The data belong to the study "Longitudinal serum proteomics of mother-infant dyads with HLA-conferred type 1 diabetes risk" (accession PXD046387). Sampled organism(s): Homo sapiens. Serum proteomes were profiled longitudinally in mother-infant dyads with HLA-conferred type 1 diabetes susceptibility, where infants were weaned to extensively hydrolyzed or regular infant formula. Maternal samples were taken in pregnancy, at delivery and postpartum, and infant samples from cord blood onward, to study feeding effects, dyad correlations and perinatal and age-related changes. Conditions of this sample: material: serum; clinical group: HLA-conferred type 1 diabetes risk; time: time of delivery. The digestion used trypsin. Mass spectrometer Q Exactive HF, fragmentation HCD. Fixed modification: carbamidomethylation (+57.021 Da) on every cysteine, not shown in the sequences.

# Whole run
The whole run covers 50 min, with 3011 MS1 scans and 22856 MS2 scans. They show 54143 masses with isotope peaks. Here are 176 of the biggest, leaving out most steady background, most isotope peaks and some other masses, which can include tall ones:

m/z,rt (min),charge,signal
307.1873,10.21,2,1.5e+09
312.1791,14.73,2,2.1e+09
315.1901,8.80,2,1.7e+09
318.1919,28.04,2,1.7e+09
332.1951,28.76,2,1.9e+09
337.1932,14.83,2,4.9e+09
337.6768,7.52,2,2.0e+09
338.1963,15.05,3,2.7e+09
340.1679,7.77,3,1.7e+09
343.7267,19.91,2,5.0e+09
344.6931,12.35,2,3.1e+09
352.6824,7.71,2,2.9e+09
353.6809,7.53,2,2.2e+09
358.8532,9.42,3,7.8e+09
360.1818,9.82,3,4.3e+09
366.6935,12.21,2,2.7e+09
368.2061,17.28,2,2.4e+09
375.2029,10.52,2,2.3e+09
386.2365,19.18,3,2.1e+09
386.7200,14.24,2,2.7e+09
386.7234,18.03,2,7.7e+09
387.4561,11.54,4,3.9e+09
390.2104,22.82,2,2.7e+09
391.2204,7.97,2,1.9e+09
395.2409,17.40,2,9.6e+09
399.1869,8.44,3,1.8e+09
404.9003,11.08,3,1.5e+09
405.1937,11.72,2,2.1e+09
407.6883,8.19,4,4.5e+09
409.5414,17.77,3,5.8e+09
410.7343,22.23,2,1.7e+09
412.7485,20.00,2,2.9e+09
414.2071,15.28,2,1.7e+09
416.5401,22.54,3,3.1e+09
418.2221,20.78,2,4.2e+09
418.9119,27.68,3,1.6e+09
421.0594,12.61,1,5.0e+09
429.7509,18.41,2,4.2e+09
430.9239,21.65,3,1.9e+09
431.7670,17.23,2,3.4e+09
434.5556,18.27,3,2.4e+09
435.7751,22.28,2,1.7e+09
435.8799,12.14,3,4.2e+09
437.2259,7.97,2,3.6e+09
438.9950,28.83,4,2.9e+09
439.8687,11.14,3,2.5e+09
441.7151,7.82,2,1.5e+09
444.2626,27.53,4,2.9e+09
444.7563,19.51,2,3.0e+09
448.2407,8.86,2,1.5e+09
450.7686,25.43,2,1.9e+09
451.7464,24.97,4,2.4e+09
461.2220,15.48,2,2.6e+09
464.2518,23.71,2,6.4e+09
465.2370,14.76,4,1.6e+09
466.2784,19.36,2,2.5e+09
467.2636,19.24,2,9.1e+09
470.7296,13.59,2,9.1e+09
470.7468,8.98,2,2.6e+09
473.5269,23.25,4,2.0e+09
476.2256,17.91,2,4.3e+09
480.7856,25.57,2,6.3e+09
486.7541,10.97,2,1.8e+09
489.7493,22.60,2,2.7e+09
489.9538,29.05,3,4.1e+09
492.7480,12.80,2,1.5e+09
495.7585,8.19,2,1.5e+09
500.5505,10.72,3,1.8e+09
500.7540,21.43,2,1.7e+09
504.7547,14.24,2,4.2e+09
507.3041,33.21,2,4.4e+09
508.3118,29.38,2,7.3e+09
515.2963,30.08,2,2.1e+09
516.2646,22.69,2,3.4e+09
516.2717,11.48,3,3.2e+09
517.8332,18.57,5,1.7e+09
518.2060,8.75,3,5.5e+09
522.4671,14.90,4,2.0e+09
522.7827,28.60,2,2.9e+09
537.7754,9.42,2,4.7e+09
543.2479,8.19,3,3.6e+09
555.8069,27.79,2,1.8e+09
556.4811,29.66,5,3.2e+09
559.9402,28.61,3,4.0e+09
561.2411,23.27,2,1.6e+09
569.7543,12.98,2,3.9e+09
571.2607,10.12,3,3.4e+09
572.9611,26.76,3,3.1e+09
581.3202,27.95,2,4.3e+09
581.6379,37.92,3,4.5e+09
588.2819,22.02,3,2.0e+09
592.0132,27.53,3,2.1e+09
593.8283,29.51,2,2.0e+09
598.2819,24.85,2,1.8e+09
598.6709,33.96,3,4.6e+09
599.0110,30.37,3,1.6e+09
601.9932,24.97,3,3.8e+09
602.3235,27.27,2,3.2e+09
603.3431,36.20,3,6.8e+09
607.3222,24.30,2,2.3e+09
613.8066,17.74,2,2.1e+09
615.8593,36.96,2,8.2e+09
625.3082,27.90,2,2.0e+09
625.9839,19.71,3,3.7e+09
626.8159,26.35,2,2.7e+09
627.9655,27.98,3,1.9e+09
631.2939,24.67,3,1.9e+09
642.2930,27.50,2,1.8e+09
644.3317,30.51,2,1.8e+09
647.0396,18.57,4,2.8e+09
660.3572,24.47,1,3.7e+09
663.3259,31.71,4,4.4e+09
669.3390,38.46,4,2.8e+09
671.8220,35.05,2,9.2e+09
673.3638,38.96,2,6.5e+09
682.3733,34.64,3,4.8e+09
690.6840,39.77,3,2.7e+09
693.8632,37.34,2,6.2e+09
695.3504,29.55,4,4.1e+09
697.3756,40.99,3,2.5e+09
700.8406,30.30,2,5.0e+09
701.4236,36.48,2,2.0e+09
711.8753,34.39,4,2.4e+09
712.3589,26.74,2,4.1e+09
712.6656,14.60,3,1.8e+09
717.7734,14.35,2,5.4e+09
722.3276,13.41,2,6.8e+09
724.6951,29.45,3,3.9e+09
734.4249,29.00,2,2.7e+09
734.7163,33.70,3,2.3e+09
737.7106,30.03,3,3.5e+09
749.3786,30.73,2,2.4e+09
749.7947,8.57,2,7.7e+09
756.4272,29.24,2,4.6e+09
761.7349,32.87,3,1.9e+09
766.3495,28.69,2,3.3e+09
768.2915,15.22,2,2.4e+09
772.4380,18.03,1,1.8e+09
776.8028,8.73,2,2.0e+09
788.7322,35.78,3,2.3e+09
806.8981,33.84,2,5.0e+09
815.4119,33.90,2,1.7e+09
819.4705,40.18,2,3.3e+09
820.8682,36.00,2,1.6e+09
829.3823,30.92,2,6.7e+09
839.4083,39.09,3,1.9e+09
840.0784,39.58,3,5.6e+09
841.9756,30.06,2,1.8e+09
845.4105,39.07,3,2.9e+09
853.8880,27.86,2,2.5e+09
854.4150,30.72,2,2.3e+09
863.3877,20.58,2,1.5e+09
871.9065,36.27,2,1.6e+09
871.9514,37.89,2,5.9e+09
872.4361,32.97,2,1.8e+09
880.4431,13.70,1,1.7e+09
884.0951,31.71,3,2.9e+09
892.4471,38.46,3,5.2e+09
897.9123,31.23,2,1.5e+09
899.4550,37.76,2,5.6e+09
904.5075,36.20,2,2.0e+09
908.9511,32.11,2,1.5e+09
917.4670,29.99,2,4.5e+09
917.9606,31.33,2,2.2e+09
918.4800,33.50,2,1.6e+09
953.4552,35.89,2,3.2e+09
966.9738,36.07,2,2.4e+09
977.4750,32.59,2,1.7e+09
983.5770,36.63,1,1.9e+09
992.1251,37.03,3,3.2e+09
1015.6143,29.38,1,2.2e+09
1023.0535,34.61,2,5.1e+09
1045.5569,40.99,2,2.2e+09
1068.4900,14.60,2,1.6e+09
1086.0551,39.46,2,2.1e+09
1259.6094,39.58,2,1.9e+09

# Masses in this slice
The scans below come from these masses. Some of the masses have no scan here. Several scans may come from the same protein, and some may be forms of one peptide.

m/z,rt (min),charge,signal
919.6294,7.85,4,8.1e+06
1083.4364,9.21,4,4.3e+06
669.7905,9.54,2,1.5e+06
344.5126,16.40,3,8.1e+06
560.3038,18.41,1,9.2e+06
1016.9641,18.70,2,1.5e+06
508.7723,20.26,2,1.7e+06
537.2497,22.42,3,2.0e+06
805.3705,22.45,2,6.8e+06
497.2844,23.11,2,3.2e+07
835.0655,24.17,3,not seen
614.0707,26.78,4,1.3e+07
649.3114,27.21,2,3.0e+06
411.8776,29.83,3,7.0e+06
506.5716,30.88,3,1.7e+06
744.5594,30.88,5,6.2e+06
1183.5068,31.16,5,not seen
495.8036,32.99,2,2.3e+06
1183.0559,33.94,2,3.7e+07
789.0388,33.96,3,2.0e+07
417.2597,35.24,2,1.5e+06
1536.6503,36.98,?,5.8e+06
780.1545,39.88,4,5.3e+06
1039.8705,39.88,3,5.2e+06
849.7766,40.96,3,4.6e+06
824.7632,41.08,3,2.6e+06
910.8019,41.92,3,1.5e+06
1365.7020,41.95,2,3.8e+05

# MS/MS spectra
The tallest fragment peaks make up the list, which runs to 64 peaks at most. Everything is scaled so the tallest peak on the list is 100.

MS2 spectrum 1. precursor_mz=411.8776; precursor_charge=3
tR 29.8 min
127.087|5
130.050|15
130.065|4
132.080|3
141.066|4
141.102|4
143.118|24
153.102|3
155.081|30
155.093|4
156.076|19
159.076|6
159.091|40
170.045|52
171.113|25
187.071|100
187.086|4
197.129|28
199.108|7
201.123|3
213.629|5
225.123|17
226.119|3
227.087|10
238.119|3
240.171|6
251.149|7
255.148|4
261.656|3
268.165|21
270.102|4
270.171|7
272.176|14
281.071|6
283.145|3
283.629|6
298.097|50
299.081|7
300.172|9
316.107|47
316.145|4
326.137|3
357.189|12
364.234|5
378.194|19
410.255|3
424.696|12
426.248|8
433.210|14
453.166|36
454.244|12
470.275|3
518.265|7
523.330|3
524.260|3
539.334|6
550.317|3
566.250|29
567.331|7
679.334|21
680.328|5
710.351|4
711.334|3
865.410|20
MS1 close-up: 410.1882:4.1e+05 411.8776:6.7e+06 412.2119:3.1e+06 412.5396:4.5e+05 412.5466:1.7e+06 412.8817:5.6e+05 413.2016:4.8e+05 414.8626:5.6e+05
Match: TPGIWLLHCH
Assignment confidence: 99%
Protein: Ceruloplasmin (CP, P00450)
What each peak is: 298.10 [y2-H2O], 316.11 [y2], 159.09 [imm(W)], 453.17 [y3], 566.25 [y4], 171.11 [a2], 268.17 [internal PGI], 679.33 [y5], 865.41 [y6], 378.19 [y9^3], 156.08 [y1], 433.21 [y6^2], 454.24 [internal PGIW], 357.19 [internal GIW], 227.09 [y3^2], 199.11 [b2], 567.33 [internal PGIWL], 518.27 [y8^2], 283.63 [y4^2], 364.23 [internal LLH], 470.28 [internal GIWL], 238.12 [b3-H2O], 550.32 [internal WLLH]

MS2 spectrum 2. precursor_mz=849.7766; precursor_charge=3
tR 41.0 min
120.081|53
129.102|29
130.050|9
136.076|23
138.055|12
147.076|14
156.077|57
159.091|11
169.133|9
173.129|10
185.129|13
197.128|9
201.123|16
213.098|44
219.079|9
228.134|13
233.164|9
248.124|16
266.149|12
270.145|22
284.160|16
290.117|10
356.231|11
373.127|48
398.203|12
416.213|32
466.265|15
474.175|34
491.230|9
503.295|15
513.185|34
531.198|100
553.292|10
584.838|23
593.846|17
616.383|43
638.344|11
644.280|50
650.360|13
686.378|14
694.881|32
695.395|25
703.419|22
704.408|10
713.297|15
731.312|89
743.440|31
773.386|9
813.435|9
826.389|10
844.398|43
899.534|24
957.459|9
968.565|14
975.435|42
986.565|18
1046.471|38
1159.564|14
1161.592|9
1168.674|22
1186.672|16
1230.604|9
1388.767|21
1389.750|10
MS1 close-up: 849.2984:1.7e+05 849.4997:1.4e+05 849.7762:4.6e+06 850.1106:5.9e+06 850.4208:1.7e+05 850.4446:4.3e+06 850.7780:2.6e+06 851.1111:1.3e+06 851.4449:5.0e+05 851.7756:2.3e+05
Match: KNIFISPVSISMALAMLSLGTCGH
Assignment confidence: 99%
Protein: Corticosteroid-binding globulin (SERPINA6, P08185)
What each peak is: 531.20 [y5], 731.31 [y7], 156.08 [y1], 120.08 [imm(F)], 644.28 [y6], 373.13 [y3], 213.10 [y2], 844.40 [y8], 616.38 [b5], 975.44 [y9], 1046.47 [y10], 474.18 [y4], 513.19 [y5-H2O], 694.88 [b13^2], 899.53 [b8], 584.84 [b11-H2O^2], 1168.67 [b11-H2O], 703.42 [b6], 1388.77 [b13], 986.57 [b9], 593.85 [b11^2], 284.16 [internal SPV], 1186.67 [b11], 201.12 [internal IS], 713.30 [y7-H2O], 503.30 [b4], 1159.56 [y11], 686.38 [b6-NH3], 968.57 [b9-H2O], 185.13 [internal AL], 650.36 [b12-H2O^2], 228.13 [internal NI], 266.15 [internal SPV-H2O], 356.23 [b3], 290.12 [internal SMA], 173.13 [internal IS-CO], 826.39 [y8-H2O], 1230.60 [y12], 957.46 [y19-H2O^2], 197.13 [internal PV], 219.08 [internal SM], 169.13 [internal PV-CO]

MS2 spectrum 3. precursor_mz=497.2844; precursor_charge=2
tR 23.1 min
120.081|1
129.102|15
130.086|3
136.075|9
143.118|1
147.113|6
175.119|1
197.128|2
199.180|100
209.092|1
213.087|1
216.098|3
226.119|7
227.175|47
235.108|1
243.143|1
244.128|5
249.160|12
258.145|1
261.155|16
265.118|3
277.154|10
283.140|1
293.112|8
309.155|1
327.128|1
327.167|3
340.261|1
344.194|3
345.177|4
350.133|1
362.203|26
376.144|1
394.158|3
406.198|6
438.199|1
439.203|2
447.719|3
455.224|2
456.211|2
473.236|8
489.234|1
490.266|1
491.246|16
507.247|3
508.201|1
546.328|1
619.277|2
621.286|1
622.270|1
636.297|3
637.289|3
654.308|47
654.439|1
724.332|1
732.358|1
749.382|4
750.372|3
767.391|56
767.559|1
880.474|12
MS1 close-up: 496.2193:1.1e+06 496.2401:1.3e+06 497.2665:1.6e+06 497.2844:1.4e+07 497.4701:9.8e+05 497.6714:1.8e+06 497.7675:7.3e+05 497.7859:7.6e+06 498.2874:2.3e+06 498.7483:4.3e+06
Match: LITM[Dioxidation]EKVK
Assignment confidence: 85%
Protein: tRNA (guanine(10)-N(2))-methyltransferase TRMT11 (TRMT11, Q7Z4G4)
What each peak is: 199.18 [a2], 767.39 [y6], 227.18 [b2], 491.25 [b4], 129.10 [y1-H2O], 880.47 [y7], 473.24 [b4-H2O], 147.11 [y1], 749.38 [y6-H2O], 750.37 [y6-NH3], 130.09 [y1-NH3], 258.15 [internal EK]

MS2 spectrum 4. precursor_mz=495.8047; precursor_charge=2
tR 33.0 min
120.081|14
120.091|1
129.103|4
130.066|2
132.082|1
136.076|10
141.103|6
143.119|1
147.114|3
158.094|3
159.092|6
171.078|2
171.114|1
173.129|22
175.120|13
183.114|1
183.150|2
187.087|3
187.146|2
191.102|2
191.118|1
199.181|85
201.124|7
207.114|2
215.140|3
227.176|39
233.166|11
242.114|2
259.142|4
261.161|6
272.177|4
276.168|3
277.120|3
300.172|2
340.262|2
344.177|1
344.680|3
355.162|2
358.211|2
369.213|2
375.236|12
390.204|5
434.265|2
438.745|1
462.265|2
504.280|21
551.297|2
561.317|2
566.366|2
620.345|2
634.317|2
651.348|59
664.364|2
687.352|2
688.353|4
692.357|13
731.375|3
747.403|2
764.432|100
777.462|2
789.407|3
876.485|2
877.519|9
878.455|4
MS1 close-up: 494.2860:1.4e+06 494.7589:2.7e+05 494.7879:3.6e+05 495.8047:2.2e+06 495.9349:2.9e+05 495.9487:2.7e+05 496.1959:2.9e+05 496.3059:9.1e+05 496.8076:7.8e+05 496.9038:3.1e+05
Match: LLILEYAR
Assignment confidence: 60%
What each peak is: 764.43 [y6], 199.18 [a2], 651.35 [y5], 227.18 [b2], 175.12 [y1], 136.08 [imm(Y)], 877.52 [y7], 158.09 [y1-NH3], 340.26 [b3], 634.32 [y5-NH3], 747.40 [y6-NH3]

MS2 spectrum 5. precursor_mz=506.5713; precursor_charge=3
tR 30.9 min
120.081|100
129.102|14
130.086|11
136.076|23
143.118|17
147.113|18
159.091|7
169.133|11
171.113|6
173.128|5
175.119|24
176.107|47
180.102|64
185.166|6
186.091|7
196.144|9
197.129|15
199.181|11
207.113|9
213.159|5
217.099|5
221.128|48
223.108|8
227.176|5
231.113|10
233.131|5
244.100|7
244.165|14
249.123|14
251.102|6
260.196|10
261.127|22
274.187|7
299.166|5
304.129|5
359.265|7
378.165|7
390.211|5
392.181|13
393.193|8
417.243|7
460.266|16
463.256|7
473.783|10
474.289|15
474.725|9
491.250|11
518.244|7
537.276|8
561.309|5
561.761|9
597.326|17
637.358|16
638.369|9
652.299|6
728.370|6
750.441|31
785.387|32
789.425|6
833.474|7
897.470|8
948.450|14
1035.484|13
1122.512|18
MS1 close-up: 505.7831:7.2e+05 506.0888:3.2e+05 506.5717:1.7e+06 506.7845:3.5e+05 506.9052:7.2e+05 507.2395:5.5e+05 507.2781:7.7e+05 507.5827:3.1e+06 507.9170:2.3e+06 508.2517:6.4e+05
Match: FTFSSYGMHWVR
Assignment confidence: 99%
Protein: Immunoglobulin heavy variable 3-33 (IGHV3-33, P01772) (or a close relative)
What each peak is: 120.08 [imm(F)], 221.13 [a2], 785.39 [y6], 175.12 [y1], 136.08 [imm(Y)], 1122.51 [y9], 597.33 [y4], 460.27 [y3], 948.45 [y7], 249.12 [b2], 1035.48 [y8], 231.11 [b2-H2O], 561.76 [y9^2], 474.73 [y7^2], 223.11 [internal SY-CO], 393.19 [y6^2], 159.09 [imm(W)], 518.24 [y8^2], 274.19 [y2], 251.10 [internal SY], 728.37 [y5], 299.17 [y4^2]

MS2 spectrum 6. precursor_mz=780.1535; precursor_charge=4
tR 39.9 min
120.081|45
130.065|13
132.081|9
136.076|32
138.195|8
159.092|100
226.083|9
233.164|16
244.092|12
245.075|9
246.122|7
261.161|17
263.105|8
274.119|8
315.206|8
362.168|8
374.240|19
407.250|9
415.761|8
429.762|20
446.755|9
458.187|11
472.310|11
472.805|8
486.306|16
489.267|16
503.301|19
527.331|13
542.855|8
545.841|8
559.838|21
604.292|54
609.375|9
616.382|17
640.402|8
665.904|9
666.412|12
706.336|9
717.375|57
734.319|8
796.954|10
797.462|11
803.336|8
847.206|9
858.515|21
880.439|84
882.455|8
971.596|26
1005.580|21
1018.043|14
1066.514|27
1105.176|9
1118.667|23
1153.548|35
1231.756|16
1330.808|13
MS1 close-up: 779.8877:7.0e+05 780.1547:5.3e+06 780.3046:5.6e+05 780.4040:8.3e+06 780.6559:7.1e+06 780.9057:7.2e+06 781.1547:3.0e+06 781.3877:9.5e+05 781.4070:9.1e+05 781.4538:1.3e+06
Match: RKLEFALLFLVFDENESWYLDDNIK
Assignment confidence: 99%
Protein: Ceruloplasmin (CP, P00450)
What each peak is: 159.09 [imm(W)], 880.44 [y7], 717.38 [y6], 604.29 [y5], 120.08 [imm(F)], 1153.55 [y9], 136.08 [imm(Y)], 1066.51 [y8], 971.60 [b8], 1118.67 [b9], 559.84 [b9^2], 858.52 [b7], 429.76 [b7^2], 374.24 [y3], 261.16 [internal LF], 616.38 [b10^2], 489.27 [y4], 1231.76 [b10], 233.16 [internal LF-CO], 486.31 [b8^2], 1018.04 [b17-NH3^2], 527.33 [b4], 1330.81 [b11], 244.09 [internal EN], 458.19 [internal LDDN], 797.46 [b13^2 iso1], 796.95 [b13^2], 665.90 [b11^2], 226.08 [internal EN-H2O], 245.08 [internal DE], 362.17 [internal VFD], 274.12 [internal SW], 246.12 [internal SW-CO]

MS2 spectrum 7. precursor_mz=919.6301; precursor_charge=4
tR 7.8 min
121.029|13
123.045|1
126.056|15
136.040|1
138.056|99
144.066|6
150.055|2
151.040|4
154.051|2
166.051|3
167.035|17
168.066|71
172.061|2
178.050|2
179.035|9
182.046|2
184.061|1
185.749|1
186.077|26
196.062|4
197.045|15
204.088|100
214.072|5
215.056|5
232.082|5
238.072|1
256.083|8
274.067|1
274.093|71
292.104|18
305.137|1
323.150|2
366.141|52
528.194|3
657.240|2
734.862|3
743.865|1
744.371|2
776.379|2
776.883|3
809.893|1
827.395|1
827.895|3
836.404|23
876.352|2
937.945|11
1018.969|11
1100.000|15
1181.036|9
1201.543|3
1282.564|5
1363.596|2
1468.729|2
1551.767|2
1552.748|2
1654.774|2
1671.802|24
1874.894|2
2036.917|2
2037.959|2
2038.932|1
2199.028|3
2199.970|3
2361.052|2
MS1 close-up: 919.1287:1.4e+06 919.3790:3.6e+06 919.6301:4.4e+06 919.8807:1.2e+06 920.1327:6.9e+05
Match: none found

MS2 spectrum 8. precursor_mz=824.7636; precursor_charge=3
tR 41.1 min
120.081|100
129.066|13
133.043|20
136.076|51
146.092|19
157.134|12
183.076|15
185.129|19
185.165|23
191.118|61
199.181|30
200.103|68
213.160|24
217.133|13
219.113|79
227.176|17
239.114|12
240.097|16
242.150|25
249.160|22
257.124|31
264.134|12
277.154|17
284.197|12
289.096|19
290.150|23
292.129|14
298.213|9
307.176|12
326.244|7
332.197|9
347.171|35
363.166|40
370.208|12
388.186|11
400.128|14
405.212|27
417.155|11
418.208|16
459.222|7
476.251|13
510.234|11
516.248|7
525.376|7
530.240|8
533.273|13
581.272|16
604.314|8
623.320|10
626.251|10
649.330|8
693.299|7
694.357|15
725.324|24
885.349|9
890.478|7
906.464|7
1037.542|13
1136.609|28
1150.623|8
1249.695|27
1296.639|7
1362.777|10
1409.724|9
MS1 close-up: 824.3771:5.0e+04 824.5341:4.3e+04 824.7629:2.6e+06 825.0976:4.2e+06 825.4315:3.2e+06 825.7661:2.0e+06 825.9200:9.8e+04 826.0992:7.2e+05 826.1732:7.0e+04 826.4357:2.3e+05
Match: QHDVTQSKLFSLKTSMIQHDK with an M+1 precursor
Assignment confidence: 35%
Protein: Uncharacterized protein C18orf63 (C18orf63, Q68DL7), if the peptide is right
What each peak is: 120.08 [imm(F)], 200.10 [y3^2], 581.27 [b5], 1037.54 [b9], 264.13 [y4^2], 510.23 [y4-NH3], 623.32 [y5-NH3]

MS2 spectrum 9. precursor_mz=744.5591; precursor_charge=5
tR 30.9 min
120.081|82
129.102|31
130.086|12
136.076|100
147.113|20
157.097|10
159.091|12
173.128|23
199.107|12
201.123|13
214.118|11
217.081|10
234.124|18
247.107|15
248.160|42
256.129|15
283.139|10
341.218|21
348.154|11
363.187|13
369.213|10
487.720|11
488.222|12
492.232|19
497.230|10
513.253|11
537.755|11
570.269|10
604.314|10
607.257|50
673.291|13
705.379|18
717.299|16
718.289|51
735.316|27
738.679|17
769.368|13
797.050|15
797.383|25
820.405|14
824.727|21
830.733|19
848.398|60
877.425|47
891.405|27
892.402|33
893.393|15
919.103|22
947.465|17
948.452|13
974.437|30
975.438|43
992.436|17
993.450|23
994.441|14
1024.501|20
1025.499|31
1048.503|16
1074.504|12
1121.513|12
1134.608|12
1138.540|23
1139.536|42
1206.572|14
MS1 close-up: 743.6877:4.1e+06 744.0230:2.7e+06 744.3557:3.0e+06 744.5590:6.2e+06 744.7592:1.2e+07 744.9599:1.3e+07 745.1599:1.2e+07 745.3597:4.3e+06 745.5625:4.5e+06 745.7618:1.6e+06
Match: TPGIWLLHCHVTDHIHAGMETTYTVLQN[Deamidated]EDTK
Assignment confidence: 90%
Protein: Ceruloplasmin (CP, P00450)
What each peak is: 136.08 [imm(Y)], 848.40 [y7], 718.29 [y6-NH3], 607.26 [y5], 248.16 [y2], 892.40 [y16-H2O^2], 129.10 [y1-H2O], 735.32 [y6], 341.22 [a4], 147.11 [y1], 492.23 [y4], 947.47 [y8], 717.30 [y6-H2O], 256.13 [b3], 1206.57 [y31^3], 769.37 [b20^3], 363.19 [y3], 159.09 [imm(W)], 130.09 [y1-NH3], 199.11 [b2], 369.21 [b4]

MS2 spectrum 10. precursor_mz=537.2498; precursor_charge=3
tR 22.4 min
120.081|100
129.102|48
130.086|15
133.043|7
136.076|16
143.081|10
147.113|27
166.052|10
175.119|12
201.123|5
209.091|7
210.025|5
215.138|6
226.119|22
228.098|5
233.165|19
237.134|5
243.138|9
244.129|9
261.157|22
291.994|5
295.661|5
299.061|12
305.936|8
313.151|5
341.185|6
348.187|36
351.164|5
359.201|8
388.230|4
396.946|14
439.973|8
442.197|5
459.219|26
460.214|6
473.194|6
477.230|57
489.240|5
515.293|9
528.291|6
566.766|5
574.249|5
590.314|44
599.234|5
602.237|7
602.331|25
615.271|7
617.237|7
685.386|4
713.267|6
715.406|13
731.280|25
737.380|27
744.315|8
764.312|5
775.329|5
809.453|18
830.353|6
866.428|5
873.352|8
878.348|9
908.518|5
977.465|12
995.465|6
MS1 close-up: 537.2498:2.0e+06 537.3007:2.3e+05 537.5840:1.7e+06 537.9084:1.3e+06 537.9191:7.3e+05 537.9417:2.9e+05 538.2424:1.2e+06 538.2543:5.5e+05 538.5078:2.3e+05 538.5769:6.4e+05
Match: [Carbamyl]-VNKDDEEFIESNK
Assignment confidence: 85%
Protein: Ceruloplasmin (CP, P00450)
What each peak is: 120.08 [imm(F)], 477.23 [y4], 129.10 [y1-H2O], 590.31 [y5], 348.19 [y3], 737.38 [y6], 147.11 [y1], 459.22 [y4-H2O], 261.16 [y2], 130.09 [y1-NH3], 977.47 [y8-H2O], 143.08 [b1], 244.13 [y2-NH3], 873.35 [b7], 744.32 [b6], 615.27 [b5], 995.47 [y8], 295.66 [y5^2], 866.43 [y7]

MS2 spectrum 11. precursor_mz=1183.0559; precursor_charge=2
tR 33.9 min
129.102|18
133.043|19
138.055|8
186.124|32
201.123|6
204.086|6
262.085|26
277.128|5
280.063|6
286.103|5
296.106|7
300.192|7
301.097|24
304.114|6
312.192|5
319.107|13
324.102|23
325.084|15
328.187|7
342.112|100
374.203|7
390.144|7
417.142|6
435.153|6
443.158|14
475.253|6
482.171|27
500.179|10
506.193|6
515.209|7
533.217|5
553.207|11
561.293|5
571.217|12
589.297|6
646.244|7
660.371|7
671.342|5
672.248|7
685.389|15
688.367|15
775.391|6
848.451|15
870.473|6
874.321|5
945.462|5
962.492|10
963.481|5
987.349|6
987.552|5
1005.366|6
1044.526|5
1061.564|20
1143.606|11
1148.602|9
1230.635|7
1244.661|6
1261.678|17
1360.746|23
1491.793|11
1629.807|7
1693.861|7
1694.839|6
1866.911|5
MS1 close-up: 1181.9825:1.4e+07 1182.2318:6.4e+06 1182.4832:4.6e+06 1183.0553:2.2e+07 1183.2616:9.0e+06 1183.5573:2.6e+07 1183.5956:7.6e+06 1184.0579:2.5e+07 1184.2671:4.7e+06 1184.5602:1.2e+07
Match: STGKPTLYNVSLVMSDTAGTCY
Assignment confidence: 99%
Protein: Immunoglobulin mu heavy chain (P0DOX6)
What each peak is: 342.11 [y2], 186.12 [internal GK], 482.17 [y4-H2O], 262.09 [internal TC], 301.10 [internal GTC-H2O], 1360.75 [b13], 324.10 [y2-H2O], 1061.56 [b10], 133.04 [imm(C(cam))], 1261.68 [b12], 688.37 [internal PTLYNV], 685.39 [b7], 848.45 [b8], 443.16 [y3], 319.11 [internal GTC], 571.22 [y5], 1491.79 [b14], 553.21 [y5-H2O], 500.18 [y4], 962.49 [b9], 1148.60 [b11], 1693.86 [b16], 374.20 [b4], 390.14 [internal AGTC], 300.19 [internal VSL], 589.30 [internal PTLYN], 1244.66 [b12-NH3], 475.25 [internal PTLY], 201.12 [internal SL], 1005.37 [y9], 435.15 [internal MSDT], 987.35 [y9-H2O], 304.11 [internal SDT], 1044.53 [b10-NH3], 286.10 [internal SDT-H2O], 874.32 [y8], 312.19 [internal PTL], 945.46 [b9-NH3]

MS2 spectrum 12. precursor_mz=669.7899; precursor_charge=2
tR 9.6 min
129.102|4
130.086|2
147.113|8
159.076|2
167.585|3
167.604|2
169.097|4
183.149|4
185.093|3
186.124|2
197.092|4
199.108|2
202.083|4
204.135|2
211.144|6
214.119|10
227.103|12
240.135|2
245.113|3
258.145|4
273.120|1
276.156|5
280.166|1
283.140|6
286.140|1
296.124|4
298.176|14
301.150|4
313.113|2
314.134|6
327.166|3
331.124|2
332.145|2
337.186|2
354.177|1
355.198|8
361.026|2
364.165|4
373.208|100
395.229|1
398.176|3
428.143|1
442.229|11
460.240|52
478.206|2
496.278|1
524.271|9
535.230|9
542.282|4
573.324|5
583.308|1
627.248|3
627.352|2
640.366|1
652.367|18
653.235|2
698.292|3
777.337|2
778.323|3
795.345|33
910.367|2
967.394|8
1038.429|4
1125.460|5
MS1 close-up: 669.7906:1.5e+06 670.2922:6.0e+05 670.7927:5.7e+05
Match: VNSAGDPYGNCGK
Assignment confidence: 99%
Protein: Disintegrin and metalloproteinase domain-containing protein 12 (ADAM12, O43184)
What each peak is: 795.35 [y7], 214.12 [b2], 535.23 [y5], 967.39 [y9], 147.11 [y1], 283.14 [b3-H2O], 1125.46 [y11], 197.09 [b2-NH3], 364.17 [y3], 301.15 [b3], 129.10 [y1-H2O], 1038.43 [y10], 398.18 [y7^2], 698.29 [y6], 778.32 [y7-NH3], 331.12 [internal SAGD], 910.37 [y8], 478.21 [y4], 186.12 [a2], 204.14 [y2], 130.09 [y1-NH3], 273.12 [internal NSA], 354.18 [b4-H2O]

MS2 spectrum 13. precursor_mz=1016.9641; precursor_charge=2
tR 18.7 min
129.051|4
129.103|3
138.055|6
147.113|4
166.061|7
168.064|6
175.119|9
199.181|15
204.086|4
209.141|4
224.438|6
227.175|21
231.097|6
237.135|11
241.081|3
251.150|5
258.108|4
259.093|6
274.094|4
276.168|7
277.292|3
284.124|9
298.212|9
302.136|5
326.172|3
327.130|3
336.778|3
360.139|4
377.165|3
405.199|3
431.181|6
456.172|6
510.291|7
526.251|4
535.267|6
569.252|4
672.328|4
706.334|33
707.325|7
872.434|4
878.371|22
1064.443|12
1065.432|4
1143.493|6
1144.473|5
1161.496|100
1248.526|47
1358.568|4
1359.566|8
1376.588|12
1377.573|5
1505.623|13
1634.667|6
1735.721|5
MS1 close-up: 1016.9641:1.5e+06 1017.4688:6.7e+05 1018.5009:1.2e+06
Match: not identified

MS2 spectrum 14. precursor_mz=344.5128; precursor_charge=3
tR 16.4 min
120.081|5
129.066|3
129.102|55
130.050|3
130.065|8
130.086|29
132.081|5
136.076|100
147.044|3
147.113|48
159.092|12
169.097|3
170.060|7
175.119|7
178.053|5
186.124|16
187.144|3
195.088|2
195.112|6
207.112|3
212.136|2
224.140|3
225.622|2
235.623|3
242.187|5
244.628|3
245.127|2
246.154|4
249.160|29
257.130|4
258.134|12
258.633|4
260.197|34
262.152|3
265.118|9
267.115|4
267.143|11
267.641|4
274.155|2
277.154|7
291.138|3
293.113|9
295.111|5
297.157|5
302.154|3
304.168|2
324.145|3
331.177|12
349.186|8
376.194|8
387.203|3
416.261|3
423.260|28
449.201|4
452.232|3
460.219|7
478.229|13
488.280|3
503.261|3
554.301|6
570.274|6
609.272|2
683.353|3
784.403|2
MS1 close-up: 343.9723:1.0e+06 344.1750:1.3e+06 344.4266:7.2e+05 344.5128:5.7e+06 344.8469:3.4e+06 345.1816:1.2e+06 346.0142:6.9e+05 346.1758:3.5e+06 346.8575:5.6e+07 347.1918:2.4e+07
Match: GKYEMYLK
Assignment confidence: 99%
Protein: Inter-alpha-trypsin inhibitor heavy chain H3 (ITIH3, Q06033)
What each peak is: 136.08 [imm(Y)], 129.10 [y1-H2O], 147.11 [y1], 260.20 [y2], 249.16 [internal YL-CO], 130.09 [y1-NH3], 423.26 [y3], 186.12 [b2], 478.23 [b4], 331.18 [b3-H2O], 293.11 [internal YE], 265.12 [internal YE-CO], 349.19 [b3], 277.15 [internal YL], 460.22 [b4-H2O], 554.30 [y4], 242.19 [y2-H2O], 295.11 [internal MY], 267.12 [internal MY-CO], 169.10 [b2-NH3], 212.14 [y3^2], 609.27 [b5]

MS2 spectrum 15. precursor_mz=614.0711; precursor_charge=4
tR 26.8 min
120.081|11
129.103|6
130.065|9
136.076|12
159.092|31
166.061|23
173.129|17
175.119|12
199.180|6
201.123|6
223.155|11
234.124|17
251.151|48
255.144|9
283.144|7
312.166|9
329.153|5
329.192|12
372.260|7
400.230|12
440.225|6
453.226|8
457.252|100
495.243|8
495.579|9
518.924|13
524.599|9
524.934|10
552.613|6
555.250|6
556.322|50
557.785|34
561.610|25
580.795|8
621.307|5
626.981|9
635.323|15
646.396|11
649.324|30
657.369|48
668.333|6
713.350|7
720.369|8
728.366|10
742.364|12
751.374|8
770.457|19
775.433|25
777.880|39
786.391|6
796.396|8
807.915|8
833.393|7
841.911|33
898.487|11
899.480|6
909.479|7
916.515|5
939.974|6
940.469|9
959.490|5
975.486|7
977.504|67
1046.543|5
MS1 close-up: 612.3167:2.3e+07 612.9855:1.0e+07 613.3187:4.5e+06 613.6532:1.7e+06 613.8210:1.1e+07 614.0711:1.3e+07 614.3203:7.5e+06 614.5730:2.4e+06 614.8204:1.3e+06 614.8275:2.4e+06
Match: no reliable match

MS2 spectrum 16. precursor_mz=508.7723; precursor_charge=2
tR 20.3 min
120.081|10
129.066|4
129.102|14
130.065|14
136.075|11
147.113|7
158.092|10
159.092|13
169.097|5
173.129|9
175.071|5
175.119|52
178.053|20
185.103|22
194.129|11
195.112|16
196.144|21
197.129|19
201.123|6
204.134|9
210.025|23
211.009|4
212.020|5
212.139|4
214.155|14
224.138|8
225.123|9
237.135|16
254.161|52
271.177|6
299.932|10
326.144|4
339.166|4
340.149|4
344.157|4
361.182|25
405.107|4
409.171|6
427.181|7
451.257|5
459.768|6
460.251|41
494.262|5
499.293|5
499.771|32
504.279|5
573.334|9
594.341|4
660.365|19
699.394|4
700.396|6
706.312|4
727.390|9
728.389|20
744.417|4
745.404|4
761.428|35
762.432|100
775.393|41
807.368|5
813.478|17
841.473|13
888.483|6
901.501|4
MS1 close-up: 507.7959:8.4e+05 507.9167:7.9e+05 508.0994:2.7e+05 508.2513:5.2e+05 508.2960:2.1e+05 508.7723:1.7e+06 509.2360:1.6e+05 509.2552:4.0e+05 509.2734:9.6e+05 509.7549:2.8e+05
Match: QLDSIVGER
Assignment confidence: 99%
Protein: Keratin, type II cytoskeletal 5 (KRT5, P13647) (or a close relative), a common contaminant
What each peak is: 175.12 [y1], 775.39 [y7], 460.25 [y4], 499.77 [precursor-H2O^2], 361.18 [y3], 660.37 [y6], 214.16 [a2], 158.09 [y1-NH3], 573.33 [y5], 225.12 [b2-NH3], 224.14 [b2-H2O], 427.18 [b4-NH3], 888.48 [y8], 340.15 [b3-NH3], 339.17 [b3-H2O], 344.16 [y3-NH3]

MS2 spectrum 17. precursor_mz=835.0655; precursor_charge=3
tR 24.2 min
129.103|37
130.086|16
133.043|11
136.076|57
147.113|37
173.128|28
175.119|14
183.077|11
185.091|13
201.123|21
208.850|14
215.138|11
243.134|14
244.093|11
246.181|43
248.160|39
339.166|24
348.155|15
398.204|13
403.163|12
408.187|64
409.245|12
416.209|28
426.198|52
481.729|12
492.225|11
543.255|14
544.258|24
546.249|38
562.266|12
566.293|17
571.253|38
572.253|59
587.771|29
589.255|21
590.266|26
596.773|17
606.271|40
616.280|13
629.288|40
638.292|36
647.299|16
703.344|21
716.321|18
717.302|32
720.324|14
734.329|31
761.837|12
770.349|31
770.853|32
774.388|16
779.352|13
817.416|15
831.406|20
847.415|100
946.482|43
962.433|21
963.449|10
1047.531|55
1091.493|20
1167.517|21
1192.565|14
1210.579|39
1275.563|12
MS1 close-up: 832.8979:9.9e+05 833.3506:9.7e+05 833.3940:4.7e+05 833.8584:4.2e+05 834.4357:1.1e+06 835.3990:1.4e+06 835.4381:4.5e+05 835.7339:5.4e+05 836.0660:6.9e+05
Compared with scan 9, the neutral mass is about 1215.58 Da lighter. The peaks in common include scan 9's y1, y2 and y4.
Match: VTDHIHAGMETTYTVLQNEDTK
Assignment confidence: 99%
Protein: Ceruloplasmin (CP, P00450)
What each peak is: 847.42 [y7], 136.08 [imm(Y)], 1047.53 [y9], 946.48 [y8], 606.27 [y5], 248.16 [y2], 546.25 [b10^2], 129.10 [y1-H2O], 147.11 [y1], 638.29 [b12-H2O^2], 770.85 [b14-H2O^2 iso1], 717.30 [y6-NH3], 770.35 [b14-H2O^2], 734.33 [y6], 587.77 [b11-H2O^2], 173.13 [a2], 416.21 [b8^2], 703.34 [b6], 201.12 [b2], 1091.49 [b10], 831.41 [b8], 716.32 [y6-H2O], 596.77 [b11^2], 566.29 [b5], 647.30 [b12^2], 130.09 [y1-NH3], 774.39 [b7], 779.35 [b14^2], 481.73 [b9^2], 244.09 [internal NE], 492.23 [y4]

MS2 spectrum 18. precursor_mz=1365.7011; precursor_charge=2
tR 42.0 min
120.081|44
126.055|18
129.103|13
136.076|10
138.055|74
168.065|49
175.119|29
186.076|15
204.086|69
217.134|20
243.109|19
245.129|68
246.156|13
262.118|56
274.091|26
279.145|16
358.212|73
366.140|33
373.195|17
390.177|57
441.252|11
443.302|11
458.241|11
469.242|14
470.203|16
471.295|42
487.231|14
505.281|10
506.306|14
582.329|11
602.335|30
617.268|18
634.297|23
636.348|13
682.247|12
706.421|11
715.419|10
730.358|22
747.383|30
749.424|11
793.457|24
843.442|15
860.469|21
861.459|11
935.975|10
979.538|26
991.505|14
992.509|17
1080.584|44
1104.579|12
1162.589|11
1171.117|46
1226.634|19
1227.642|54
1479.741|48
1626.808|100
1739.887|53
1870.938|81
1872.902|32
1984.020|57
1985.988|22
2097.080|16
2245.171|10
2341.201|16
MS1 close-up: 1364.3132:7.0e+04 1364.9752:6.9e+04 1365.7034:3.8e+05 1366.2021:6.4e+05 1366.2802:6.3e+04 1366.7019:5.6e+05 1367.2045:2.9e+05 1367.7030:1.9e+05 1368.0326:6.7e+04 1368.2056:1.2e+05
Match: FNQPFIIMIFDHFTWSSLFLAR
Assignment confidence: 99%
Protein: Corticosteroid-binding globulin (SERPINA6, P08185)
What each peak is: 1626.81 [y13], 1870.94 [y15], 358.21 [internal PFI], 245.13 [internal PF], 1984.02 [y16], 390.18 [b3], 262.12 [b2], 1227.64 [y10], 1739.89 [y14], 1479.74 [y12], 1171.12 [y19^2], 120.08 [imm(F)], 1080.58 [y9], 471.30 [internal PFII], 602.34 [internal PFIIM], 747.38 [b6], 175.12 [y1], 979.54 [y8], 793.46 [y7], 634.30 [b5], 730.36 [b6-NH3], 860.47 [b7], 217.13 [internal PF-CO], 243.11 [internal NQ], 1226.63 [y20-NH3^2], 617.27 [b5-NH3], 992.51 [y16^2], 2341.20 [y19], 2097.08 [y17], 470.20 [b4-NH3], 843.44 [b7-NH3], 506.31 [y4], 991.51 [b8], 487.23 [b4], 246.16 [y2], 1104.58 [b9], 706.42 [y6], 1162.59 [y19-NH3^2], 935.98 [y15^2], 505.28 [internal FIIM], 715.42 [internal PFIIMI]

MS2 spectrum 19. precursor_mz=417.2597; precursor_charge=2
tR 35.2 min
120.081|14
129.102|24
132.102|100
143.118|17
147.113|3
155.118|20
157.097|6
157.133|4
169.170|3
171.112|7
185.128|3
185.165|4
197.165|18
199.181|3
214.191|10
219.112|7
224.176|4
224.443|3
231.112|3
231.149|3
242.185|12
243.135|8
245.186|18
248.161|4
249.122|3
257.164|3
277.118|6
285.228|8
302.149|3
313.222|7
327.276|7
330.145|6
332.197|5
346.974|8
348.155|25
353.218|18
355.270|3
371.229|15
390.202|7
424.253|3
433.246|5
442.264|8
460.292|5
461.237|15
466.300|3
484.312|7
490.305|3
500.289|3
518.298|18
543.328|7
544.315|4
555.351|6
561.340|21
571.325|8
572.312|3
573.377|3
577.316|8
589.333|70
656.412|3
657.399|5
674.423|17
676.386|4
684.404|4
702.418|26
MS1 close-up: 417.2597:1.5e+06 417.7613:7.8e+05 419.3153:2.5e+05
Match: KLEFALL
Assignment confidence: 98%
Protein: Ceruloplasmin (CP, P00450)
What each peak is: 132.10 [y1], 589.33 [b5], 702.42 [b6], 348.16 [internal EFA], 561.34 [a5], 353.22 [b3-H2O], 245.19 [y2], 518.30 [b4], 674.42 [a6], 371.23 [b3], 461.24 [internal LEFA], 120.08 [imm(F)], 242.19 [b2], 214.19 [a2], 571.33 [b5-H2O], 243.14 [internal LE], 219.11 [internal FA], 390.20 [internal LEF], 330.15 [internal EFA-H2O], 277.12 [internal EF], 332.20 [internal FAL], 224.18 [b2-H2O], 157.13 [internal AL-CO], 684.40 [b6-H2O], 500.29 [b4-H2O], 490.31 [a4], 249.12 [internal EF-CO], 572.31 [b5-NH3], 185.13 [internal AL]

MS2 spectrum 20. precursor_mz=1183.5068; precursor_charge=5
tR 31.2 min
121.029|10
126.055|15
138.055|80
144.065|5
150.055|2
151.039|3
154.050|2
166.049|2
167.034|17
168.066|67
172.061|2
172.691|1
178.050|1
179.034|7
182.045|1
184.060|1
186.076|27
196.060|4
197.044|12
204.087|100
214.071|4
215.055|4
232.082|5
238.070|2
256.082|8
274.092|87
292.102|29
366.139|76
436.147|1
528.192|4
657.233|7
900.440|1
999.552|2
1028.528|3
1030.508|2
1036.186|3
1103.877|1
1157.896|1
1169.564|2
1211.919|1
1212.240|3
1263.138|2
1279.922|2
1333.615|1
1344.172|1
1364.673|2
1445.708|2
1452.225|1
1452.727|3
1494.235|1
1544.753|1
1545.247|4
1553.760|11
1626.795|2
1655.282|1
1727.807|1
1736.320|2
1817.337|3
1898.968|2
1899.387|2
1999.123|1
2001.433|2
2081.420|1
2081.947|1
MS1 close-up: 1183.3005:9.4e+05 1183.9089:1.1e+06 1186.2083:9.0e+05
Match: no reliable match

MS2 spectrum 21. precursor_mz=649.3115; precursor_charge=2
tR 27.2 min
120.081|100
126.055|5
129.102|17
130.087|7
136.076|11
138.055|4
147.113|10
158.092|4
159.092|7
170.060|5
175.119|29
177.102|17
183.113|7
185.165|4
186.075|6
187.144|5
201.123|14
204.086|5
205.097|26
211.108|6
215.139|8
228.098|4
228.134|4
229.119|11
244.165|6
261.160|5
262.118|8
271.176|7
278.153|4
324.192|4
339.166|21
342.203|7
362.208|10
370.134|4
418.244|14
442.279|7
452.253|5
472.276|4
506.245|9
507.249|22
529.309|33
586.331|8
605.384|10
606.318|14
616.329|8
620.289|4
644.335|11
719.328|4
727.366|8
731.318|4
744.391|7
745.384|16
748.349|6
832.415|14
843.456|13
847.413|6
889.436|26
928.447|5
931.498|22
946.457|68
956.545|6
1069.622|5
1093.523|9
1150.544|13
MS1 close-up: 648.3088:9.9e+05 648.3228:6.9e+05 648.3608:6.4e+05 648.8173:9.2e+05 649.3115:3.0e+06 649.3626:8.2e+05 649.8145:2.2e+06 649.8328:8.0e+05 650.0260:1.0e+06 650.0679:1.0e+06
Match: FGFGGSTDSGPIR
Assignment confidence: 99%
Protein: Disintegrin and metalloproteinase domain-containing protein 12 (ADAM12, O43184)
What each peak is: 120.08 [imm(F)], 946.46 [y10], 529.31 [y5], 175.12 [y1], 889.44 [y9], 205.10 [b2], 177.10 [a2], 745.38 [y7], 832.42 [y8], 1150.54 [y12], 644.34 [y6], 1093.52 [y11], 262.12 [internal GFG], 727.37 [y7-H2O], 442.28 [y4], 271.18 [y2-NH3], 928.45 [y10-H2O], 158.09 [y1-NH3]

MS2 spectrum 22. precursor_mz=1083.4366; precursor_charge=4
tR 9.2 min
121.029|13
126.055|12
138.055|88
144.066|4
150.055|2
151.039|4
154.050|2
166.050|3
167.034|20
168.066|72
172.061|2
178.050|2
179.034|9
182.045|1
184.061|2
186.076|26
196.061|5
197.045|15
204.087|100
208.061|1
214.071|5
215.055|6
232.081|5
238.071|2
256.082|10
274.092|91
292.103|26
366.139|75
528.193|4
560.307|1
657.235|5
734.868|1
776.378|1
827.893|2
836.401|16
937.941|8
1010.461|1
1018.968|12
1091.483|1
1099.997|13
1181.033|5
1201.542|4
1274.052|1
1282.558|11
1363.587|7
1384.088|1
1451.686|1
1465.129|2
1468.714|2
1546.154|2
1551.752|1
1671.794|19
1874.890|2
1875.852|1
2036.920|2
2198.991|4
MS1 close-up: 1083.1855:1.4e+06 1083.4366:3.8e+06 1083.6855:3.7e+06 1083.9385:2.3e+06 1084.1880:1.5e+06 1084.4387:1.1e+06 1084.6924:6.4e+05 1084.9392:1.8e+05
Match: not identified

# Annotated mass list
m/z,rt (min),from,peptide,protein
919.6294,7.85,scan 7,no label,-
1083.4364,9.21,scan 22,no label,-
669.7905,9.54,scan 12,VNSAGDPYGNCGK,ADAM12
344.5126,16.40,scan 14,GKYEMYLK,ITIH3
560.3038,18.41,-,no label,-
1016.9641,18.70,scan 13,no label,-
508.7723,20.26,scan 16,QLDSIVGER,"KRT5 (or a close relative), a contaminant"
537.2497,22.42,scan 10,[Carbamyl]-VNKDDEEFIESNK,CP
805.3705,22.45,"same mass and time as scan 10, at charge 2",[Carbamyl]-VNKDDEEFIESNK,CP
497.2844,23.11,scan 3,LITM[Dioxidation]EKVK,TRMT11
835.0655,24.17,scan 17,VTDHIHAGMETTYTVLQNEDTK,CP
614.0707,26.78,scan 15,no label,-
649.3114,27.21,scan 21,FGFGGSTDSGPIR,ADAM12
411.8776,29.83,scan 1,TPGIWLLHCH,CP
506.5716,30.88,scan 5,FTFSSYGMHWVR,IGHV3-33 (or a close relative)
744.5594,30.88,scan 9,TPGIWLLHCHVTDHIHAGMETTYTVLQN[Deamidated]EDTK,CP
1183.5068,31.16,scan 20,no label,-
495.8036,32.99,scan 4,LLILEYAR (uncertain),-
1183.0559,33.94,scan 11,STGKPTLYNVSLVMSDTAGTCY,Immunoglobulin mu heavy chain (P0DOX6)
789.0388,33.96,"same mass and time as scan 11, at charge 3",STGKPTLYNVSLVMSDTAGTCY,Immunoglobulin mu heavy chain (P0DOX6)
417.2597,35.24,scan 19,KLEFALL,CP
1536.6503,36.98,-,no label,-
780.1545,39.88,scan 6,RKLEFALLFLVFDENESWYLDDNIK,CP
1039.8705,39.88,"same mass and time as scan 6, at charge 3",RKLEFALLFLVFDENESWYLDDNIK,CP
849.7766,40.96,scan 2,KNIFISPVSISMALAMLSLGTCGH,SERPINA6
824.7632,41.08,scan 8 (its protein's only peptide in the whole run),QHDVTQSKLFSLKTSMIQHDK with an M+1 precursor (only a guess),"C18orf63, if the peptide is right (rests on one peptide)"
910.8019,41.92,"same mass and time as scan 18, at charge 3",FNQPFIIMIFDHFTWSSLFLAR,SERPINA6
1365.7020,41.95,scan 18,FNQPFIIMIFDHFTWSSLFLAR,SERPINA6

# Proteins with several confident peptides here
- Scans 1, 6, 9, 10, 17 and 19: 6 peptides of Ceruloplasmin (CP, P00450). These scans cover residues 912-936, 945-957 and 1032-1063 of its 1065 residues.
- Scans 2 and 18: 2 peptides of Corticosteroid-binding globulin (SERPINA6, P08185). These scans cover residues 61-84 and 379-400 of its 405 residues.
- Scans 12 and 21: 2 peptides of Disintegrin and metalloproteinase domain-containing protein 12 (ADAM12, O43184). These scans cover residues 552-564 and 690-702 of its 909 residues.